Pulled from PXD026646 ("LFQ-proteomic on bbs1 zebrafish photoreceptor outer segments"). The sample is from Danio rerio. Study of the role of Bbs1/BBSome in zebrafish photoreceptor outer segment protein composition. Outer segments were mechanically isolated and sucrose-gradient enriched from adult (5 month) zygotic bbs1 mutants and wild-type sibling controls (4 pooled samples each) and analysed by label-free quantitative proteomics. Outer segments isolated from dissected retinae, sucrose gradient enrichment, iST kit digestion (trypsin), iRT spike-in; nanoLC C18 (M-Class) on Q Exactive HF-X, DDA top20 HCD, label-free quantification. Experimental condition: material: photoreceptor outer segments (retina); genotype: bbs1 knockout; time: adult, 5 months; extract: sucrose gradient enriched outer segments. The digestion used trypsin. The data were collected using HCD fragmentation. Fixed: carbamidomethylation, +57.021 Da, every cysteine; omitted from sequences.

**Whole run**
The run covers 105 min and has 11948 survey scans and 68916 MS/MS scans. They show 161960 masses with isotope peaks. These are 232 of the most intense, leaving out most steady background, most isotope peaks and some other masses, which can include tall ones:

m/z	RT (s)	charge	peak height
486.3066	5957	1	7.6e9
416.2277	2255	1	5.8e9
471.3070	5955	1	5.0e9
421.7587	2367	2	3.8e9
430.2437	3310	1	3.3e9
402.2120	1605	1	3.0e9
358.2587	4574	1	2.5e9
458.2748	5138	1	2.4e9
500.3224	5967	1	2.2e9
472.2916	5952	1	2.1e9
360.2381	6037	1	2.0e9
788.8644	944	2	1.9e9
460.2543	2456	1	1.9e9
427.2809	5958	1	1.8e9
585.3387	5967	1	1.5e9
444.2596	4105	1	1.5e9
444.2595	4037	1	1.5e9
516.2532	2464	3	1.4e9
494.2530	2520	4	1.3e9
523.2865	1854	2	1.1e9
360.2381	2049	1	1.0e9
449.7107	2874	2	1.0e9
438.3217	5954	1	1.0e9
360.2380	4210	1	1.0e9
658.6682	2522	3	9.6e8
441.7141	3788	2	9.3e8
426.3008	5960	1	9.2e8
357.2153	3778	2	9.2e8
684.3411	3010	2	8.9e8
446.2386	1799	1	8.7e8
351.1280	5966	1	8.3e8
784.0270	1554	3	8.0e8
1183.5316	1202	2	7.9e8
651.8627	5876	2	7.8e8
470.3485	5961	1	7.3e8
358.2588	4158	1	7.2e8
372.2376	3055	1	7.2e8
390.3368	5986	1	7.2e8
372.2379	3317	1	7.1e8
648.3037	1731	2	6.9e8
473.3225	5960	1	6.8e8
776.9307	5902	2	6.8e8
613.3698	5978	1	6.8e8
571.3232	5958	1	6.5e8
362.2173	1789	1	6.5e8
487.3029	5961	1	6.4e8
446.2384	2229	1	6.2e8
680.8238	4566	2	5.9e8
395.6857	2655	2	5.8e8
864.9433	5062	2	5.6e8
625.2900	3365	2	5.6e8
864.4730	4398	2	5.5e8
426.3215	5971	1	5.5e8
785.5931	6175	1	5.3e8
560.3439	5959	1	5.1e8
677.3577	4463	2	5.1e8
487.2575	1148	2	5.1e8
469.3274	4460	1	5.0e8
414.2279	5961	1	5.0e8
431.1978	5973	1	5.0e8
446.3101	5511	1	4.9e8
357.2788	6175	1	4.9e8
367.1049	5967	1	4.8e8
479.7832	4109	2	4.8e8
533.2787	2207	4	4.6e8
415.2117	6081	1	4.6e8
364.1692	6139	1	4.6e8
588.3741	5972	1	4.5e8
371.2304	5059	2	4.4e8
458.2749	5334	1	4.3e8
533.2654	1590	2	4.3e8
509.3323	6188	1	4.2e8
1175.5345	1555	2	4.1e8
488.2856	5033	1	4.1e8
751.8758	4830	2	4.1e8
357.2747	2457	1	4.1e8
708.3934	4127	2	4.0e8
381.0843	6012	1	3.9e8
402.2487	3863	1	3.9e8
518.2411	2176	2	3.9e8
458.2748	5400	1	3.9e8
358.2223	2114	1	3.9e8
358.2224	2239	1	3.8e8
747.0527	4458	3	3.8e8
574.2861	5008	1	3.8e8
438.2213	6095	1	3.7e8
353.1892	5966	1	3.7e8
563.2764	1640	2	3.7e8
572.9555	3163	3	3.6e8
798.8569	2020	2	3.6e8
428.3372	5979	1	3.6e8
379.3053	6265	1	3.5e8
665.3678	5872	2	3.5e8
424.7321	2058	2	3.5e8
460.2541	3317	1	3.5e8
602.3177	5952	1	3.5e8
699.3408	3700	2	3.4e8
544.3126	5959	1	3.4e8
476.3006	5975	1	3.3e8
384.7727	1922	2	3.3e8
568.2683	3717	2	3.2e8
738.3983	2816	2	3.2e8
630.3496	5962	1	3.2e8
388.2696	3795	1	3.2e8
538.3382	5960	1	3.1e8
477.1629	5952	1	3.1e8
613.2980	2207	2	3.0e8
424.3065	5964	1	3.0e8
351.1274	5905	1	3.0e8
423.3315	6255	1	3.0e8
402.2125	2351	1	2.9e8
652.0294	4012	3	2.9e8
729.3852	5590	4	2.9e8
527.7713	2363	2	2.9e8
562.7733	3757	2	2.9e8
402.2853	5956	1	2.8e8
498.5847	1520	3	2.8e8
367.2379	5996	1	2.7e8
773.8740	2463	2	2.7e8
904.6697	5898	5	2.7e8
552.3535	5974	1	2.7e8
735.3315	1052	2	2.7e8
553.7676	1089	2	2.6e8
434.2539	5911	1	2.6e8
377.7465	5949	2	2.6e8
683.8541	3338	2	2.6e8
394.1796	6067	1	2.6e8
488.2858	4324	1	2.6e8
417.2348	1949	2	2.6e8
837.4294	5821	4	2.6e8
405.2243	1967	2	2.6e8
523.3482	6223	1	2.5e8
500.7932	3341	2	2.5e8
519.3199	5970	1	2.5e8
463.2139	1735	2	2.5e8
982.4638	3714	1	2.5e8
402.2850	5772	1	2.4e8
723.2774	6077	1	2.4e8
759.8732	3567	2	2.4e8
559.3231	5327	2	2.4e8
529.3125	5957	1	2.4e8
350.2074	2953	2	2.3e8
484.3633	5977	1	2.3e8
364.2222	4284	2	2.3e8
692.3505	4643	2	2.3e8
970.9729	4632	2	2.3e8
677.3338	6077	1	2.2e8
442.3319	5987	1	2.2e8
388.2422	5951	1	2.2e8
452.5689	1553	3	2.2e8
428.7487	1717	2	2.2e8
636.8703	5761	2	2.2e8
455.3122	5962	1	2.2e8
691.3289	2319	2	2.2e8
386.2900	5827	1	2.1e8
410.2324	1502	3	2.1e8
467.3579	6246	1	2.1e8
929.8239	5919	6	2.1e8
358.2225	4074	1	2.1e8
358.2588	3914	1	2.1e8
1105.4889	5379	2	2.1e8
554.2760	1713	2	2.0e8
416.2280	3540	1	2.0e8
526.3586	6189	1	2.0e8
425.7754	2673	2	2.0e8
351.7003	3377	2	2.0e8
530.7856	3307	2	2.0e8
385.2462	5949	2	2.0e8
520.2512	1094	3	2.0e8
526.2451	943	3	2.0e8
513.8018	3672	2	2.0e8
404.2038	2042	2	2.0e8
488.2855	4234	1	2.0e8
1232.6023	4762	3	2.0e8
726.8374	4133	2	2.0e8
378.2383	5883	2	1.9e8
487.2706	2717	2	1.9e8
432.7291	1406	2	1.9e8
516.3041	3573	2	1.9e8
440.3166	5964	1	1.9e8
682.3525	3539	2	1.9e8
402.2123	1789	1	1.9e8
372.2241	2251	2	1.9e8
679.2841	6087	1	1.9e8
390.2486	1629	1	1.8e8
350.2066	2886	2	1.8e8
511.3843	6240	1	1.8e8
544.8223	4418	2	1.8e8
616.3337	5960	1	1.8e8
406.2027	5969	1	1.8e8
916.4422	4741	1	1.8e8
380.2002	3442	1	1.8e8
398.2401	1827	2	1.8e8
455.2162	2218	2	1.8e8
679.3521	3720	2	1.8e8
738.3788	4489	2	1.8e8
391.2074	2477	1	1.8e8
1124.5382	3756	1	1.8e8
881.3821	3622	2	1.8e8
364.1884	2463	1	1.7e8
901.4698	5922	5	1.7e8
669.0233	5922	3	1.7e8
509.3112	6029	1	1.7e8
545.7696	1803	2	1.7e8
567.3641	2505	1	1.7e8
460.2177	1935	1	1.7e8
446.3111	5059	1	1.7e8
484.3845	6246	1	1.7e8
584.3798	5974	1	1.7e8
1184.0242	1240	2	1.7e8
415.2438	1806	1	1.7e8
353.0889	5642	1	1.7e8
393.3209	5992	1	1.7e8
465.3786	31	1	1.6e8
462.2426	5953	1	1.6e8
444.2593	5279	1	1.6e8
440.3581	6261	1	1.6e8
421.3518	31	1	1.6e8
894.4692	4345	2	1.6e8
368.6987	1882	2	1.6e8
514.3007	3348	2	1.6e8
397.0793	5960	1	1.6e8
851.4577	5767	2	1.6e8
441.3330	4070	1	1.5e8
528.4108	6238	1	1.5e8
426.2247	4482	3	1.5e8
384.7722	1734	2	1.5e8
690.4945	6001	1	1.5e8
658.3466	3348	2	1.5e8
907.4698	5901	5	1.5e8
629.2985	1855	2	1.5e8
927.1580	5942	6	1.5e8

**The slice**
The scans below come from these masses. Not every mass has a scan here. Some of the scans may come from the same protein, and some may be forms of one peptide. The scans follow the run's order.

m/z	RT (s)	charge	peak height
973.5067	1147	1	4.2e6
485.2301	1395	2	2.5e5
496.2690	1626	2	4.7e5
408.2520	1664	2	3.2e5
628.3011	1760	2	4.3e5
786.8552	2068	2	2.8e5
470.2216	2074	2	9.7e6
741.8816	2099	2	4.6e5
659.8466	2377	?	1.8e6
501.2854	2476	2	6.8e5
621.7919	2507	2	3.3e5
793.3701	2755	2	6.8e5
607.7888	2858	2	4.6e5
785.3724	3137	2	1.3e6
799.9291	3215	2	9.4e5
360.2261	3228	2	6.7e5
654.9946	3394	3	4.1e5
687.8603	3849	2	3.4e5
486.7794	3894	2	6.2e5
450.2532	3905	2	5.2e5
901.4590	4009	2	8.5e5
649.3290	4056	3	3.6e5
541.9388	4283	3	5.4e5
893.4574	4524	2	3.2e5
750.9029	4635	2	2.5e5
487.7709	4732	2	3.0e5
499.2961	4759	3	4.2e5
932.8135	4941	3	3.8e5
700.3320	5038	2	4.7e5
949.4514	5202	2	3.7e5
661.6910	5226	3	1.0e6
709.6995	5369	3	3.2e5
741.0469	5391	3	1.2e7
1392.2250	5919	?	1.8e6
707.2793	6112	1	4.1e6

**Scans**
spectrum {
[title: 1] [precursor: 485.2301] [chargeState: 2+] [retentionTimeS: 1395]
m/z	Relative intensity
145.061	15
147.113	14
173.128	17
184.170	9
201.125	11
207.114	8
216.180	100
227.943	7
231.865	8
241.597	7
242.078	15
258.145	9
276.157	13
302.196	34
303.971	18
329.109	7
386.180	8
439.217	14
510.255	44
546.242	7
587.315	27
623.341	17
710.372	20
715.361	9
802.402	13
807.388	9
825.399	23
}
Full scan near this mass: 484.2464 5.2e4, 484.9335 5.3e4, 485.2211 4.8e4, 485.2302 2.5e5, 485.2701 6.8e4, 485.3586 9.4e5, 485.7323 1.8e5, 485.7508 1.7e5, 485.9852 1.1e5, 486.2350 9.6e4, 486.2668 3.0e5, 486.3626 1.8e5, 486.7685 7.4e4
Fragment matches: 145.061 is b2+, 147.113 is y1+, 173.128 is internal SI-CO, 201.125 is internal SI, 242.078 is b3-H2O+, 258.145 is y2-H2O+, 276.157 is y2+, 329.109 is b4-H2O+, 439.217 is y3+, 510.255 is y4+, 623.341 is y5+, 710.372 is y6+, 807.388 is y7-H2O+, 825.399 is y7+
Possible sequences:
#1 GSDSIAYEK, probability 0.99

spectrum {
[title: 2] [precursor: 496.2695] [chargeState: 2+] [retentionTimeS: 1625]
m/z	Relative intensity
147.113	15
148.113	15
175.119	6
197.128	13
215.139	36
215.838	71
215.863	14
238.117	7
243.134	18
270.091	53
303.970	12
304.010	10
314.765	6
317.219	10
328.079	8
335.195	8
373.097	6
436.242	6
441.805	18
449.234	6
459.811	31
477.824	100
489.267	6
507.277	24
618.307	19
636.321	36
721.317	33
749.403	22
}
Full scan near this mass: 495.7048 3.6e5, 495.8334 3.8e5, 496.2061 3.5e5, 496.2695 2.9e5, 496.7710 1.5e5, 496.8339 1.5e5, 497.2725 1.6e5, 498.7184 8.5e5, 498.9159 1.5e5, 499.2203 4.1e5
Fragment matches: 147.113 is y1+, 215.139 is a2+, 243.134 is b2+, 335.195 is y3+, 436.242 is y4+, 489.267 is y5-H2O+, 507.277 is y5+, 618.307 is y6-H2O+, 636.321 is y6+, 749.403 is y7+
Possible sequences:
#1 EIIEATSTK, probability 0.99

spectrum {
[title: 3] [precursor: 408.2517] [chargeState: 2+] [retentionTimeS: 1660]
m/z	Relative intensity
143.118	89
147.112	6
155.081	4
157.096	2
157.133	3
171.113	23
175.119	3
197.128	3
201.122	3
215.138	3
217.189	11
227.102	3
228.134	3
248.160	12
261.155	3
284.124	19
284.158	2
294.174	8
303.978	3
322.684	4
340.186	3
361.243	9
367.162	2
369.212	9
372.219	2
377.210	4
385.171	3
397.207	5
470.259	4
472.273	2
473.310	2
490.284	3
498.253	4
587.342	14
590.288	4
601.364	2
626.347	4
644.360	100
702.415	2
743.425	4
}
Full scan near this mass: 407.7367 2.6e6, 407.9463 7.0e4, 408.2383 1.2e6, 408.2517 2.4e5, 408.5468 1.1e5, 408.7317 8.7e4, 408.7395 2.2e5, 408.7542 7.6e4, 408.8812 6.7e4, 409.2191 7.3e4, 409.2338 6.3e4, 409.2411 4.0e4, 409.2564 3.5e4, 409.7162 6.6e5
Fragment matches: 147.112 is y1+, 197.128 is b2-H2O+, 215.138 is b2+, 261.155 is y2+, 473.310 is y4+, 601.364 is y5+, 702.415 is y6+
Possible sequences:
#1 LTQLVNK, probability 0.75
#2 ITQNVIK, probability 0.10
The evidence is split between these peptides.

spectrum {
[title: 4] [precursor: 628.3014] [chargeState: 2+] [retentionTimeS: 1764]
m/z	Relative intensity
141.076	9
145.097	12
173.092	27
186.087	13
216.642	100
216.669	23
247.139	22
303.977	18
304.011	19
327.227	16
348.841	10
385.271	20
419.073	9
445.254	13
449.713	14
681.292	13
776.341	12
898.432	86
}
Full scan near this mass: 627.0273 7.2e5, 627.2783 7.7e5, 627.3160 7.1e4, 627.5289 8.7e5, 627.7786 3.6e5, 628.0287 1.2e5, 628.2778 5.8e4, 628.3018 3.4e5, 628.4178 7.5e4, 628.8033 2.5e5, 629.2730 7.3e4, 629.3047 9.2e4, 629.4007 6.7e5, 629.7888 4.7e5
Fragment matches: 145.097 is a2+, 173.092 is b2+, 449.713 is y7++, 681.292 is internal PYEQY, 898.432 is y7+
Possible sequences:
#1 ATGQPYEQYAK, probability 0.60

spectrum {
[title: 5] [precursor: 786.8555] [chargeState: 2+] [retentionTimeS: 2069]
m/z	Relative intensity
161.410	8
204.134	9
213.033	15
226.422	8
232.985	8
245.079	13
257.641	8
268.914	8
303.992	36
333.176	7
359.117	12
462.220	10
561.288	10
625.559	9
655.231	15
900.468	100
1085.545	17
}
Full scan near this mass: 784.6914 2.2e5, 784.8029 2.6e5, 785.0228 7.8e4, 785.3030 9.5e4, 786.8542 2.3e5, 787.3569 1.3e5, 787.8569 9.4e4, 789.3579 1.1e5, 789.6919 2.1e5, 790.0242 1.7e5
Fragment matches: 204.134 is y2+, 245.079 is internal ED, 333.176 is y3+, 359.117 is b4+, 462.220 is y4+, 561.288 is y5+, 655.231 is b7-H2O+, 900.468 is y8+, 1085.545 is y10+
Possible sequences:
#1 GGEDEGQPLEVEEGK, probability 0.99

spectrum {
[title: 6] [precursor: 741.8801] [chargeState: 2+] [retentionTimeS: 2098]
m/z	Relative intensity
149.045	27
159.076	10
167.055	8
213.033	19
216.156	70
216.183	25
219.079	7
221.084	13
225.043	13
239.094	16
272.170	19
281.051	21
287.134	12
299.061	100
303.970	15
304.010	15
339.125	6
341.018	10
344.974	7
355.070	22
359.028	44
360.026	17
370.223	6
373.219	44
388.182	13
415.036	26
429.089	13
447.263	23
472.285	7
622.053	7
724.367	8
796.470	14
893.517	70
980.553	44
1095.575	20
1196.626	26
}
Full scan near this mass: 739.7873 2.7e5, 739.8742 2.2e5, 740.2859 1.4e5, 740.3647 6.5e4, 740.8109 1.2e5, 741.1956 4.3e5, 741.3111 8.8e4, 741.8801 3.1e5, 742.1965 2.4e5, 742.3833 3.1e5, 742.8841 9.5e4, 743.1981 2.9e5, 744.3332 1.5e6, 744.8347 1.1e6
Fragment matches: 159.076 is b2+, 272.170 is y2+, 287.134 is b3+, 373.219 is y3+, 388.182 is b4+, 447.263 is y8++, 472.285 is y4+, 796.470 is y7+, 893.517 is y8+, 980.553 is y9+, 1095.575 is y10+, 1196.626 is y11+
Possible sequences:
#1 SAQTDSPPQVVTPR, probability 0.99

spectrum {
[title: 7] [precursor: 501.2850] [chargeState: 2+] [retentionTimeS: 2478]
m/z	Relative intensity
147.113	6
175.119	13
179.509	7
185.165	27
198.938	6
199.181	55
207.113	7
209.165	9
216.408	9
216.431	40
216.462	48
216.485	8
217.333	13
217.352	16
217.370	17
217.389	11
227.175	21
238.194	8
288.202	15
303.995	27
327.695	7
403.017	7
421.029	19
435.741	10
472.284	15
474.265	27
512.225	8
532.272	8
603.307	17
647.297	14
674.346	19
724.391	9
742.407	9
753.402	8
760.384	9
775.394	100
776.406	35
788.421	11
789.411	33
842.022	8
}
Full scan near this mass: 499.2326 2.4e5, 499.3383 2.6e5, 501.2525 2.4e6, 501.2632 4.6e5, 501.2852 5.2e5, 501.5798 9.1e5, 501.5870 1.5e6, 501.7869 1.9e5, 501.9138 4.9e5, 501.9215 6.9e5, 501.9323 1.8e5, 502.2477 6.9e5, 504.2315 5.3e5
Fragment matches: no ion series assigned
Possible sequences: unidentified

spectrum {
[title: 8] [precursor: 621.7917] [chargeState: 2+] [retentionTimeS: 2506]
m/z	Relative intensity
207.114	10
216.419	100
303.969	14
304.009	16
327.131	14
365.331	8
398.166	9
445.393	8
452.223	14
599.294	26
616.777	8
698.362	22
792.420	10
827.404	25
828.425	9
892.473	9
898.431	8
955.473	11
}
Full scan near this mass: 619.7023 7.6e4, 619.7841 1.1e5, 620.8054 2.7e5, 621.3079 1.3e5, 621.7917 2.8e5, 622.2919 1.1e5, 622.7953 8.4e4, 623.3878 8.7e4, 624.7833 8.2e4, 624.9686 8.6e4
Fragment matches: 327.131 is b4-H2O+, 398.166 is b5-H2O+, 452.223 is y3+, 599.294 is y4+, 698.362 is y5+, 827.404 is y6+, 898.431 is y7+, 955.473 is y8+
Possible sequences:
#1 ESAGAEVFYNR, probability 0.99

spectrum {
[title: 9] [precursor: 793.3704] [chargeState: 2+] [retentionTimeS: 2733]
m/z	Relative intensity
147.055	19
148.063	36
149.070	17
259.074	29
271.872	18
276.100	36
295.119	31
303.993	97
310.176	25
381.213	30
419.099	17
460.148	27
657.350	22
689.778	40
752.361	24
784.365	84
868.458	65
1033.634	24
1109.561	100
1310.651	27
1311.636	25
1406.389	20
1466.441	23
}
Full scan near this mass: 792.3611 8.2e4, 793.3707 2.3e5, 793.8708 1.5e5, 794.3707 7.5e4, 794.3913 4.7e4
Fragment matches: 259.074 is b2-NH3+, 276.100 is b2+, 310.176 is y2+, 381.213 is y3+, 460.148 is b4-NH3+, 784.365 is parent-H2O++, 868.458 is y7+, 1109.561 is y10+, 1310.651 is y12+
Possible sequences:
#1 QM[+15.9949]SNPGSPYNLAYK, probability 0.90

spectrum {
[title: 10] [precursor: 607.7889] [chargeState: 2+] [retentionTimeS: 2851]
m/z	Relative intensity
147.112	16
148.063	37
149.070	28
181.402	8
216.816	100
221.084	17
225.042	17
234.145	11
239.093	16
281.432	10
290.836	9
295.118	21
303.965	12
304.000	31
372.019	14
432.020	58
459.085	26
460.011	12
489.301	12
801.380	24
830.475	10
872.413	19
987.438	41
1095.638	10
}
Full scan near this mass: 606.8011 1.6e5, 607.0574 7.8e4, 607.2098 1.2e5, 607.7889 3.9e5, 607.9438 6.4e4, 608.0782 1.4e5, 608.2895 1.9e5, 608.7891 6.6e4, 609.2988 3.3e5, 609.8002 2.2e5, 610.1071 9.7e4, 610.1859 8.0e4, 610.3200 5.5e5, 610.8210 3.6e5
Fragment matches: 147.112 is y1+, 234.145 is y2+, 801.380 is y7+, 872.413 is y8+, 987.438 is y9+
Possible sequences:
#1 AGVDADAAYFSK, probability 0.90

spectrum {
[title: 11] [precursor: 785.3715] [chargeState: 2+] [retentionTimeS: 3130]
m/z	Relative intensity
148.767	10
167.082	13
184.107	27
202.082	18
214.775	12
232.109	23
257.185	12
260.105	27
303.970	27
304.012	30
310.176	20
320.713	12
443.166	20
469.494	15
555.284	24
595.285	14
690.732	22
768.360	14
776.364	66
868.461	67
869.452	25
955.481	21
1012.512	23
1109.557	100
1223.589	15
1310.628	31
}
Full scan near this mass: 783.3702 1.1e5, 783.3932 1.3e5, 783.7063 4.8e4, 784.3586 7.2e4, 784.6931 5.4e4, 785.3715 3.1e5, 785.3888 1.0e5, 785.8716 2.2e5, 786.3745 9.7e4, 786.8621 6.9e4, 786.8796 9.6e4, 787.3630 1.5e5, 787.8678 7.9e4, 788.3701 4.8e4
Against scan 9, the neutral mass is about 16.00 Da lighter. Recurring here: scan 9's y2+, y7+, y10+ and y12+. Shifted by that mass: that scan's b2+ to 260.105.
Fragment matches: 202.082 is internal SN, 232.109 is a2+, 260.105 is b2+, 310.176 is y2+, 443.166 is b4-H2O+, 555.284 is y10++, 776.364 is parent-H2O++, 868.461 is y7+, 955.481 is y8+, 1012.512 is y9+, 1109.557 is y10+, 1223.589 is y11+, 1310.628 is y12+
Possible sequences:
#1 QMSNPGSPYNLAYK, probability 0.99

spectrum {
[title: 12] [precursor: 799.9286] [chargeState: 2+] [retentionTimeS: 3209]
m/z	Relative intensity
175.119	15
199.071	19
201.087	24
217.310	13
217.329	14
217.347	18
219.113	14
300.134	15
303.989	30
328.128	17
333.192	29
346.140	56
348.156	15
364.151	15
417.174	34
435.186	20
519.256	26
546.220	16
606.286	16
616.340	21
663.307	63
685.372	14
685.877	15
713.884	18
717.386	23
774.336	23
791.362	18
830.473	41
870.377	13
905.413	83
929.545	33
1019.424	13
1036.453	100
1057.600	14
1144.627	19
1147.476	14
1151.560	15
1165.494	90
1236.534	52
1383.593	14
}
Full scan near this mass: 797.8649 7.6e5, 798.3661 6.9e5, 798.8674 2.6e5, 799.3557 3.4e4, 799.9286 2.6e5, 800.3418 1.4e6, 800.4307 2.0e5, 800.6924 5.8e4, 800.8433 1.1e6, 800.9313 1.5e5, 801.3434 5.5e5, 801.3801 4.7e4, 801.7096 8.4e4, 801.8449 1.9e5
Fragment matches: 175.119 is y1+, 616.340 is y6+, 685.372 is y13++, 685.877 is y13++ M+1, 713.884 is y14++, 717.386 is y7+, 830.473 is y8+, 929.545 is y9+, 1057.600 is y10+, 1144.627 is y11+
Possible sequences:
#1 TAGPQSQVLTGAVVDR, probability 0.99
Further peaks fit a co-eluting peptide: ESFAEMNQGSGEWK, charge 2, m/z 800.34; its peaks: 333.192 is y2+, 364.151 is b3+, 435.186 is b4+, 519.256 is y4+, 606.286 is y5+, 663.307 is y6+, 791.362 is y7+, 905.413 is y8+, 1036.453 is y9+, 1165.494 is y10+, 1236.534 is y11+, 1383.593 is y12+

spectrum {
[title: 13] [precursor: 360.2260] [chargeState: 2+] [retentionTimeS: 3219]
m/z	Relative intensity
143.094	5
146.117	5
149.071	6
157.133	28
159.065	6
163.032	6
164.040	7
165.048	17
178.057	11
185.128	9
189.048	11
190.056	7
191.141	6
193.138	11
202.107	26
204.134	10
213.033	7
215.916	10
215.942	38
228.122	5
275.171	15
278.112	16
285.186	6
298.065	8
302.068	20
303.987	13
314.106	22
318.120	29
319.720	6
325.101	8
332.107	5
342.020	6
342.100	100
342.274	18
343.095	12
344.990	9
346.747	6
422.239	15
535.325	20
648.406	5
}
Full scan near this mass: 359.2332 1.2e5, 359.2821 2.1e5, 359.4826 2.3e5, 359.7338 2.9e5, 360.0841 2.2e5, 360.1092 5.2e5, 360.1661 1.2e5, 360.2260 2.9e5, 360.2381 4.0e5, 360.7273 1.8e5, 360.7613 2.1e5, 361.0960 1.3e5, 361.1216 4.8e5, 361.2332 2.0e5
Fragment matches: 157.133 is a2+, 185.128 is b2+, 204.134 is y2+, 275.171 is y3+, 422.239 is y4+, 535.325 is y5+, 648.406 is y6+
Possible sequences:
#1 ALLFAGK, probability 0.99

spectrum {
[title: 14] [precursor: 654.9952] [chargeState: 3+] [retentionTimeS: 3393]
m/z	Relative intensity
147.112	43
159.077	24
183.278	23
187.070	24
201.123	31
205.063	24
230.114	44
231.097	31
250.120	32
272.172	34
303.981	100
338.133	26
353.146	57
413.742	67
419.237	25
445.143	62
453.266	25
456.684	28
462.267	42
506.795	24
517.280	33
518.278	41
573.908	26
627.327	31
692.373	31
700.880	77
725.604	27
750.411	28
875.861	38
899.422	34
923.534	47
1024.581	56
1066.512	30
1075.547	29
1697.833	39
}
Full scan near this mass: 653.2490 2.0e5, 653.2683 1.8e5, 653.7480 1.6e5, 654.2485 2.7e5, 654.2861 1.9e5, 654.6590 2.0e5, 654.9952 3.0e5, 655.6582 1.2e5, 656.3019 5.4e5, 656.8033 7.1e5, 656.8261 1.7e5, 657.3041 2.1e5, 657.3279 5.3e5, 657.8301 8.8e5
Fragment matches: 147.112 is y1+, 159.077 is internal EG-CO, 187.070 is internal EG, 201.123 is internal VT, 205.063 is internal GM[+15.9949], 231.097 is a2+, 413.742 is y8++, 445.143 is b4-H2O+, 453.266 is y9-H2O++, 462.267 is y9++, 692.373 is y13-NH3++, 700.880 is y13++, 750.411 is y14++, 899.422 is b17-H2O++, 923.534 is y9+, 1024.581 is y10+
Possible sequences:
#1 EEGM[+15.9949]VNYVTPHGVSSIVK as its M+1 isotope, probability 0.90

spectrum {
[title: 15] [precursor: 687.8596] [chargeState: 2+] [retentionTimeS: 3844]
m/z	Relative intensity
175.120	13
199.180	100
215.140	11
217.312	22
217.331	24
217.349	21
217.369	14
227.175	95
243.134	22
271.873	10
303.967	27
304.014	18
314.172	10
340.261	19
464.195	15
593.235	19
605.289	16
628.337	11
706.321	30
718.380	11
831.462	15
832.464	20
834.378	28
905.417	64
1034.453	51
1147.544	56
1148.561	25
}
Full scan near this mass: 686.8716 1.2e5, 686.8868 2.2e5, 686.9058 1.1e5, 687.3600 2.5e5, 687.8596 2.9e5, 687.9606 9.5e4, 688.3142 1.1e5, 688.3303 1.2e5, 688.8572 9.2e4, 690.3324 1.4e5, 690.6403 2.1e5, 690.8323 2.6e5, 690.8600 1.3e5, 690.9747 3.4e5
Fragment matches: 175.120 is y1+, 199.180 is a2+, 215.140 is internal LE-CO, 227.175 is b2+, 243.134 is internal LE, 314.172 is internal LEA, 340.261 is b3+, 464.195 is y3+, 593.235 is y4+, 706.321 is y5+, 834.378 is y6+, 905.417 is y7+, 1034.453 is y8+, 1147.544 is y9+
Possible sequences:
#1 ILLEAQLECER as its M+1 isotope, probability 0.99

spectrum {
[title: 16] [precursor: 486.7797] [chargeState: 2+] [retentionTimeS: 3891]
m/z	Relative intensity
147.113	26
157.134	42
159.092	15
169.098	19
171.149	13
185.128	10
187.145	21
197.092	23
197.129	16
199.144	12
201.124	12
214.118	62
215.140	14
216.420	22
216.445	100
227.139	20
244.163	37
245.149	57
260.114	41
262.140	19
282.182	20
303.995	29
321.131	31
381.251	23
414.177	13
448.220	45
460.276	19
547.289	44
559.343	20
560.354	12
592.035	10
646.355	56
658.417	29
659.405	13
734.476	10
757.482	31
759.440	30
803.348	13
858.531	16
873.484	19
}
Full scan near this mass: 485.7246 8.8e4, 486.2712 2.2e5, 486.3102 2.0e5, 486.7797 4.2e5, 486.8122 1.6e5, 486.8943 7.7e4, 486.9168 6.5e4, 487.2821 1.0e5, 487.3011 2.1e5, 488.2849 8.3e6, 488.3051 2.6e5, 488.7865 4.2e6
Fragment matches: 147.113 is y1+, 159.092 is imm W, 197.092 is b2-NH3+, 214.118 is b2+, 262.140 is y2+, 448.220 is y3+, 547.289 is y4+, 646.355 is y5+, 759.440 is y6+, 873.484 is y7+
Possible sequences:
#1 VNIVVWDK, probability 0.99
Further peaks fit a co-eluting peptide: LTVVVLEAK, charge 2, m/z 486.31; its peaks: 215.140 is b2+, 460.276 is y4+, 559.343 is y5+, 658.417 is y6+, 757.482 is y7+, 858.531 is y8+

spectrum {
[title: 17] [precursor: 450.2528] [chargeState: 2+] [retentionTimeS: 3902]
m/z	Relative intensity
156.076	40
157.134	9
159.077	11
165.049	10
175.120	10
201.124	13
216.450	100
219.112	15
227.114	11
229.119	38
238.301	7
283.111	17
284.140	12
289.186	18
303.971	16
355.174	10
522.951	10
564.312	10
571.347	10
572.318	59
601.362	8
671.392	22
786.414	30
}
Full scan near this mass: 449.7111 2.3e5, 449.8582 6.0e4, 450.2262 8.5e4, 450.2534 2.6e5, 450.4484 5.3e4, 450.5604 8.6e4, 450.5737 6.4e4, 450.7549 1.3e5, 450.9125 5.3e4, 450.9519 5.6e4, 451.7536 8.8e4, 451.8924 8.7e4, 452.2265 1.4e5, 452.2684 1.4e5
Fragment matches: 201.124 is a2+, 229.119 is b2+, 289.186 is y3+, 355.174 is internal PWA, 572.318 is y5+, 671.392 is y6+, 786.414 is y7+
Possible sequences:
#1 IDVPWAAK, probability 0.90

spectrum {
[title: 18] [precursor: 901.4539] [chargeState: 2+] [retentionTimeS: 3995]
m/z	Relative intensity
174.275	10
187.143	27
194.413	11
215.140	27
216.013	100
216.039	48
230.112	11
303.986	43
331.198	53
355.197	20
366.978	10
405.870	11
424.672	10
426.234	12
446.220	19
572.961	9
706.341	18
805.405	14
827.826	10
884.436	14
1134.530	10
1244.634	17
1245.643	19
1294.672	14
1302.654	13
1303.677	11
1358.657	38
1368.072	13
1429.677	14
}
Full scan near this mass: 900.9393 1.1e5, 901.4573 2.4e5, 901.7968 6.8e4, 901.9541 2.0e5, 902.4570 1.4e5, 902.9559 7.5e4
Fragment matches: 187.143 is a2+, 215.140 is b2+, 230.112 is internal ASA, 331.198 is y3+, 355.197 is b4-H2O+, 426.234 is b5-H2O+, 446.220 is y4+, 706.341 is y6+, 805.405 is y7+, 1244.634 is y11+, 1245.643 is y11+ M+1, 1358.657 is y13+, 1429.677 is y14+
Possible sequences:
#1 TLASAGGPDNLVM[+15.9949]LDPSK, probability 0.90

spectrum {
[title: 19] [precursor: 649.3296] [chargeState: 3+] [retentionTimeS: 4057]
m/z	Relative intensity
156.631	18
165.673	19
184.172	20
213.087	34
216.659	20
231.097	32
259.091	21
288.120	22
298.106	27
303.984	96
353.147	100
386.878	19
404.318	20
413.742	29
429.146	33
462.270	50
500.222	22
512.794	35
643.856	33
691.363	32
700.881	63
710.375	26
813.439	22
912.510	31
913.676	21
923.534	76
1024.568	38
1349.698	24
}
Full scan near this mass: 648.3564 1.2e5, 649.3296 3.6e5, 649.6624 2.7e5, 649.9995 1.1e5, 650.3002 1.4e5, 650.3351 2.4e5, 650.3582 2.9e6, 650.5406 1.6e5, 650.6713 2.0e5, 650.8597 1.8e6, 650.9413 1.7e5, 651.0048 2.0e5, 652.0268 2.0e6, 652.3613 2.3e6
Fragment matches: 231.097 is a2+, 259.091 is b2+, 288.120 is a3+, 298.106 is b3-H2O+, 413.742 is y8++, 429.146 is b4-H2O+, 462.270 is y9++, 512.794 is y10++, 643.856 is y12++, 700.881 is y13++, 923.534 is y9+, 1024.568 is y10+
Possible sequences:
#1 EEGMVNYVTPHGVSSIVK, probability 0.90

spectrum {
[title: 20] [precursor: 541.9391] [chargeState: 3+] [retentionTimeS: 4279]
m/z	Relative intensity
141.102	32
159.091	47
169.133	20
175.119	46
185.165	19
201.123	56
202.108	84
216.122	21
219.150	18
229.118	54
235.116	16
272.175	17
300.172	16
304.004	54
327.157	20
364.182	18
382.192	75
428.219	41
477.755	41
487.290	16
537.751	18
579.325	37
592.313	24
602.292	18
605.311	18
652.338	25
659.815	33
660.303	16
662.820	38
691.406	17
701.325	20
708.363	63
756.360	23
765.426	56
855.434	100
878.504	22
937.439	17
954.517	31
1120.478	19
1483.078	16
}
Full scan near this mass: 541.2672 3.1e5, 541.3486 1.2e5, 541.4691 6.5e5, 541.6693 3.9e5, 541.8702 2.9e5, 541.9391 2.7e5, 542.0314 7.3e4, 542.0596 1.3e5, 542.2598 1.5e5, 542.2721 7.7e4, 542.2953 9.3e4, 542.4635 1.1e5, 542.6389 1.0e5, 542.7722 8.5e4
Fragment matches: 159.091 is imm W, 175.119 is y1+, 272.175 is a2+, 300.172 is b2+, 605.311 is y10++, 652.338 is y5+, 662.820 is y11++, 765.426 is y6+, 878.504 is y7+
Possible sequences:
#1 IWDSDELLEGYKR, probability 0.99

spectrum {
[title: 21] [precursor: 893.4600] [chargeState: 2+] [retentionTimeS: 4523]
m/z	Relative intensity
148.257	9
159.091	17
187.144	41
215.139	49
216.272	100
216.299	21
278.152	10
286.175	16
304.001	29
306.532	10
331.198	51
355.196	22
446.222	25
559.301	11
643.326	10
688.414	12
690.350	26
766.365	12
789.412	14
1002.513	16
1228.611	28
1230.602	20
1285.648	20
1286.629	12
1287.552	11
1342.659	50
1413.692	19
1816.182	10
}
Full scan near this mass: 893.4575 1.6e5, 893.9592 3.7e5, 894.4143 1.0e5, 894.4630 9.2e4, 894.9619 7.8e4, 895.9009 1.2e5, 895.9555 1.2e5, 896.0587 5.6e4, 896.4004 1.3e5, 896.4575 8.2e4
Against scan 18, this peptide measures about 15.99 Da lighter. The peaks in common include scan 18's b2+, y3+ and y4+. Shifted by that mass: that scan's y6+ to 690.350, y7+ to 789.412, y13+ to 1342.659, y14+ to 1413.692.
Fragment matches: 187.144 is a2+, 215.139 is b2+, 286.175 is b3+, 331.198 is y3+, 355.196 is b4-H2O+, 446.222 is y4+, 559.301 is y5+, 643.326 is y12++, 690.350 is y6+, 789.412 is y7+, 1228.611 is y11+, 1285.648 is y12+, 1342.659 is y13+, 1413.692 is y14+
Possible sequences:
#1 TLASAGGPDNLVMLDPSK, probability 0.99

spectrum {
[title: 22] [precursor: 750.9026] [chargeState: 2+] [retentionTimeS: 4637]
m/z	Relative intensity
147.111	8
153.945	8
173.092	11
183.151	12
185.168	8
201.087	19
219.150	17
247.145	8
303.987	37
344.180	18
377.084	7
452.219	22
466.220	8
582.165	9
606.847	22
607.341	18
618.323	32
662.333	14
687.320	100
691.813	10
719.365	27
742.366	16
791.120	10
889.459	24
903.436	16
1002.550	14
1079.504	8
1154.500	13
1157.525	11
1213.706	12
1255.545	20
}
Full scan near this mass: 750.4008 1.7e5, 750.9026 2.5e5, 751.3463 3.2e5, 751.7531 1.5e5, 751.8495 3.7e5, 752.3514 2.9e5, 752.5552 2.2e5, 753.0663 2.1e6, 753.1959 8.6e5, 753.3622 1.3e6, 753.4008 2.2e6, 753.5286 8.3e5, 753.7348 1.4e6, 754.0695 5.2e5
Fragment matches: 147.111 is y1+, 173.092 is a2+, 201.087 is b2+, 606.847 is y11++, 662.333 is y6+, 889.459 is y8+, 1002.550 is y9+
Possible sequences:
#1 AESPLLNITEVEGK as its M+1 isotope, probability 0.90

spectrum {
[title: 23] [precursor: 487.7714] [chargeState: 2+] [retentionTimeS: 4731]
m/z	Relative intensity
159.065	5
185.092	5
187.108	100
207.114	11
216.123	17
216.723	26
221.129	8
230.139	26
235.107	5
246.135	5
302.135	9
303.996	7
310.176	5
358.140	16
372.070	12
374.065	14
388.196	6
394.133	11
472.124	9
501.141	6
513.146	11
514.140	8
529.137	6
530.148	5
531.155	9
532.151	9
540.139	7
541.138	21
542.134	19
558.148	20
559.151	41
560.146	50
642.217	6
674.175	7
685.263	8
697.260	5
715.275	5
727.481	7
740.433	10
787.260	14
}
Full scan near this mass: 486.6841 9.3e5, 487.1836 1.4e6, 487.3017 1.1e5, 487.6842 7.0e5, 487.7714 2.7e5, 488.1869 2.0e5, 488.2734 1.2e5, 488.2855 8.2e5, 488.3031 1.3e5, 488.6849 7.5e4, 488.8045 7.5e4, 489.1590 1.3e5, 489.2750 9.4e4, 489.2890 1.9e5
Fragment matches: 207.114 is a2+, 235.107 is b2+, 310.176 is y2+, 740.433 is y6+
Possible sequences:
#1 YALGLFYK, probability 0.90

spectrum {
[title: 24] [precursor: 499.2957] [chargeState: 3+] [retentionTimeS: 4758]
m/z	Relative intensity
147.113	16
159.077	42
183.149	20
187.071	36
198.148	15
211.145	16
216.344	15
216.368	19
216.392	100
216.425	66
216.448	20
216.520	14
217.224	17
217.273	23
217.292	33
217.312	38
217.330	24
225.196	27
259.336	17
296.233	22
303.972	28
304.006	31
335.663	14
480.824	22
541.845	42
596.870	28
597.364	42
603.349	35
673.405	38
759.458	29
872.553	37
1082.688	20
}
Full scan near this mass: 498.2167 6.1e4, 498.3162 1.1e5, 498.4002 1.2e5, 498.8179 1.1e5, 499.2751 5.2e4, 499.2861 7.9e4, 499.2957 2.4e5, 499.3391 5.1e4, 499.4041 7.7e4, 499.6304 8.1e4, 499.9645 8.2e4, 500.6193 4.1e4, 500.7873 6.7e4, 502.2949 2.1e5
Fragment matches: 147.113 is y1+, 159.077 is a2+, 187.071 is b2+, 541.845 is y9++, 596.870 is y10-H2O++, 597.364 is y10-NH3++, 759.458 is y6+, 872.553 is y7+, 1082.688 is y9+
Possible sequences:
#1 DAVQPIILEELKK, probability 0.90

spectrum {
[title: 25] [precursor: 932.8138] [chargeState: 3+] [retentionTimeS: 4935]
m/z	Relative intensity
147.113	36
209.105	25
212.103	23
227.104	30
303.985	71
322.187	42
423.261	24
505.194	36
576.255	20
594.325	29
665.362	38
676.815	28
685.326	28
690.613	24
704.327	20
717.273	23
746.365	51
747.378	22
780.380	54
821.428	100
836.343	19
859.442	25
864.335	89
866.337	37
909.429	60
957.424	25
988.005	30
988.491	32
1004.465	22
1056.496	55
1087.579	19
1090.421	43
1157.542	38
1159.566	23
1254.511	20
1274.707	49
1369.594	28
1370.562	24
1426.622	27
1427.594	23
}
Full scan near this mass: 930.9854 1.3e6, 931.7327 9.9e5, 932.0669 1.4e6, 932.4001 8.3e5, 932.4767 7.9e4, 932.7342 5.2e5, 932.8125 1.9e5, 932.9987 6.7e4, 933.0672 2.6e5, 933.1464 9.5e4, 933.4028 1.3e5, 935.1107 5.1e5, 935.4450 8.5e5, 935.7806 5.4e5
Fragment matches: 147.113 is y1+, 576.255 is y6+, 746.365 is y8+, 821.428 is b8+, 859.442 is y9+, 988.005 is y20++, 1087.579 is y11+, 1159.566 is b23-NH3++
Possible sequences:
#1 RPEPQAAAPPPPAAEEVDLLGLDGDAAK as its M+1 isotope, probability 0.60

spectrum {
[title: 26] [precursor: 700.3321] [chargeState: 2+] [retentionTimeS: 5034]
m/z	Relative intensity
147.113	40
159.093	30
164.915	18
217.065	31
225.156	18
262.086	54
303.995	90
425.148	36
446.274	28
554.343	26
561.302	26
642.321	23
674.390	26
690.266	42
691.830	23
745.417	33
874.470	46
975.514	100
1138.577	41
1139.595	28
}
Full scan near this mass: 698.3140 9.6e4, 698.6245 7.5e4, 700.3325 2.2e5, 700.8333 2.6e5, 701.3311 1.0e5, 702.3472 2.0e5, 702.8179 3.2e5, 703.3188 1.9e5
Fragment matches: 147.113 is y1+, 159.093 is imm W, 262.086 is b2+, 425.148 is b3+, 446.274 is y3+, 561.302 is y4+, 674.390 is y5+, 745.417 is y6+, 874.470 is y7+, 975.514 is y8+, 1138.577 is y9+
Possible sequences:
#1 M[+15.9949]NYTEAIDWLK, probability 0.99

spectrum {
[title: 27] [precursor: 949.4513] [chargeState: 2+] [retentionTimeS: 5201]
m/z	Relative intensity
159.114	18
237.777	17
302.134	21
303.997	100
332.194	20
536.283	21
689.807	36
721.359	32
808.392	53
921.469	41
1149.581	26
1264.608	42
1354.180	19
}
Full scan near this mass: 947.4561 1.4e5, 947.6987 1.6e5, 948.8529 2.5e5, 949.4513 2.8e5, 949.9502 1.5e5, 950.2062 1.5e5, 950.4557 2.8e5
Fragment matches: 159.114 is a2+, 302.134 is b3+, 332.194 is y4+, 536.283 is y6+, 721.359 is y8+, 808.392 is y9+, 921.469 is y10+, 1149.581 is y12+, 1264.608 is y13+
Possible sequences:
#1 VSDANFDDLLSGQGFAGGK, probability 0.90

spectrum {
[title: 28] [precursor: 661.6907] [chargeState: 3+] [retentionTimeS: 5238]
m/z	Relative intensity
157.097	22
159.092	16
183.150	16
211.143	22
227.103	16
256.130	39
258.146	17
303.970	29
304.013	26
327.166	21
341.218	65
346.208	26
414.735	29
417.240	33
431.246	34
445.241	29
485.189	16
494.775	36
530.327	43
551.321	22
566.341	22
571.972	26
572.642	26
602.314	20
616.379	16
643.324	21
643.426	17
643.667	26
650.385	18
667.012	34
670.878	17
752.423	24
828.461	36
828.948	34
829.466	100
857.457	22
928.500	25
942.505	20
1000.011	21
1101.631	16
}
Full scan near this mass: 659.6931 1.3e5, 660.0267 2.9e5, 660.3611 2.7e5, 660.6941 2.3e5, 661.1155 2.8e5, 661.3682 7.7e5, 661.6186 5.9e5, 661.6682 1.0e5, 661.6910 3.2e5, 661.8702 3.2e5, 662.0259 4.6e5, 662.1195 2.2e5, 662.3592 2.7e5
Fragment matches: 157.097 is a2+, 256.130 is b3+, 327.166 is b4+, 341.218 is y3+, 414.735 is y7++, 602.314 is internal PLLYD, 616.379 is y5+, 650.385 is b7+, 828.461 is y7+, 828.948 is y14++, 942.505 is y8+
Possible sequences:
#1 SPAAPLLYDINPDFKPPK, probability 0.90
Further peaks fit a co-eluting peptide: RPIAQWHVLKPEEEVDALLAAQK, charge 4, m/z 661.12; its peaks: 346.208 is y3+, 530.327 is y5+, 566.341 is b5+, 752.423 is b6+, 1101.631 is b9+

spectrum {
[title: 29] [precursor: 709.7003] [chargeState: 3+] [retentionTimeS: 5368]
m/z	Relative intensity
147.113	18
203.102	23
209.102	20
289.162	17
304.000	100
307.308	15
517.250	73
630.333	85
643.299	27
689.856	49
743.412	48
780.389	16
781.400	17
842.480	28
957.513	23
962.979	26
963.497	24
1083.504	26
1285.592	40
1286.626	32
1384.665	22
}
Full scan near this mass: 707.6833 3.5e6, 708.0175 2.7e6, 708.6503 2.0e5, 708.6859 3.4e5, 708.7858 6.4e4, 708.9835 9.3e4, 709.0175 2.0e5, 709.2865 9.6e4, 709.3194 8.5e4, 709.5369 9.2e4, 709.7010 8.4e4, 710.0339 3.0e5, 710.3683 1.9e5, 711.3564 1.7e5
Fragment matches: 203.102 is b2+, 289.162 is y3+, 517.250 is y5+, 630.333 is y6+, 643.299 is b12++, 743.412 is y7+, 842.480 is y8+, 957.513 is y9+, 962.979 is y18++, 1285.592 is b12+, 1384.665 is b13+
Possible sequences:
#1 TTAALEHFGEIDVLINNGGR, probability 0.90

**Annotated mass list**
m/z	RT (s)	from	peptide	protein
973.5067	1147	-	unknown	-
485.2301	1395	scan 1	GSDSIAYEK	add1
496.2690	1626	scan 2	EIIEATSTK	mrpl48
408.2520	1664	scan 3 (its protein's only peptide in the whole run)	LTQLVNK (uncertain)	mtx3, if the peptide is right (rests on one peptide)
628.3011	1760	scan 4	ATGQPYEQYAK (uncertain)	dnajc6, if the peptide is right
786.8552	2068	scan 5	GGEDEGQPLEVEEGK	a variant or close relative of add1
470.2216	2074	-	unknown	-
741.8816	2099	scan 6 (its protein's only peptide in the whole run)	SAQTDSPPQVVTPR	nip2 (rests on one peptide)
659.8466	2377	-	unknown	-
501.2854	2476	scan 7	unknown	-
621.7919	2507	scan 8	ESAGAEVFYNR	rnls
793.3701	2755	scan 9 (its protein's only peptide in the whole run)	QM[+15.9949]SNPGSPYNLAYK	atp6ap2 (rests on one peptide)
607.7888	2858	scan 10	AGVDADAAYFSK	dhrs7
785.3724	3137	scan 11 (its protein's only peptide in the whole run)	QMSNPGSPYNLAYK	atp6ap2 (rests on one peptide)
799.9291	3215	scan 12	TAGPQSQVLTGAVVDR	add1
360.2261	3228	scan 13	ALLFAGK	nars1
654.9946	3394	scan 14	EEGM[+15.9949]VNYVTPHGVSSIVK as its M+1 isotope	rnls
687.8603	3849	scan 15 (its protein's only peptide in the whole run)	ILLEAQLECER as its M+1 isotope	nip2 (rests on one peptide)
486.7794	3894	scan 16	VNIVVWDK	rnls
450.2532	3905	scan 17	IDVPWAAK	rnls
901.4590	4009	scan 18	TLASAGGPDNLVM[+15.9949]LDPSK	add1
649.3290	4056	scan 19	EEGMVNYVTPHGVSSIVK	rnls
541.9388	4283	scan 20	IWDSDELLEGYKR	nars1
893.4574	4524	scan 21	TLASAGGPDNLVMLDPSK	add1
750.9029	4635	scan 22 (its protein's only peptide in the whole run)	AESPLLNITEVEGK as its M+1 isotope	mtx3 (rests on one peptide)
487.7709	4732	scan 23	YALGLFYK	rnls
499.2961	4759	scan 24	DAVQPIILEELKK	rnls
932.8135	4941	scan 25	RPEPQAAAPPPPAAEEVDLLGLDGDAAK as its M+1 isotope (uncertain)	dnajc6, if the peptide is right
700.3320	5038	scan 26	M[+15.9949]NYTEAIDWLK	nars1
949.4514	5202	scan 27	VSDANFDDLLSGQGFAGGK	dnajc6
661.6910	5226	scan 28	SPAAPLLYDINPDFKPPK	nars1
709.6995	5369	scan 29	TTAALEHFGEIDVLINNGGR	dhrs7
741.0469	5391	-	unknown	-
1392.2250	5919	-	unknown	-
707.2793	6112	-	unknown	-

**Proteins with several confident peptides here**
- Scans 1, 5, 12, 18 and 21: 4 peptides of Alpha-adducin (add1, A0AB32TBR3) or of its close relatives.
- Scans 6 and 15: 2 peptides of Uncharacterized protein LOC402792 (nip2, Q4QRM2). These scans cover residues 51-75 of its 187 residues.
- Scans 8, 14, 16, 17, 19, 23 and 24: 6 peptides of Renalase (rnls, Q6DHI7). These scans cover residues 28-35, 100-117, 122-132, 196-203, 208-215 and 262-274 of its 344 residues.
- Scans 10 and 29: 2 peptides of Dehydrogenase/reductase (SDR family) member 7 (dhrs7, Q0P3U1). These scans cover residues 121-140 and 321-332 of its 338 residues.
- Scans 13, 20, 26 and 28: 4 peptides of Asparagine--tRNA ligase, cytoplasmic (nars1, A0A8N7TDX3). These scans cover residues 87-93, 423-440, 446-456 and 534-546 of its 603 residues.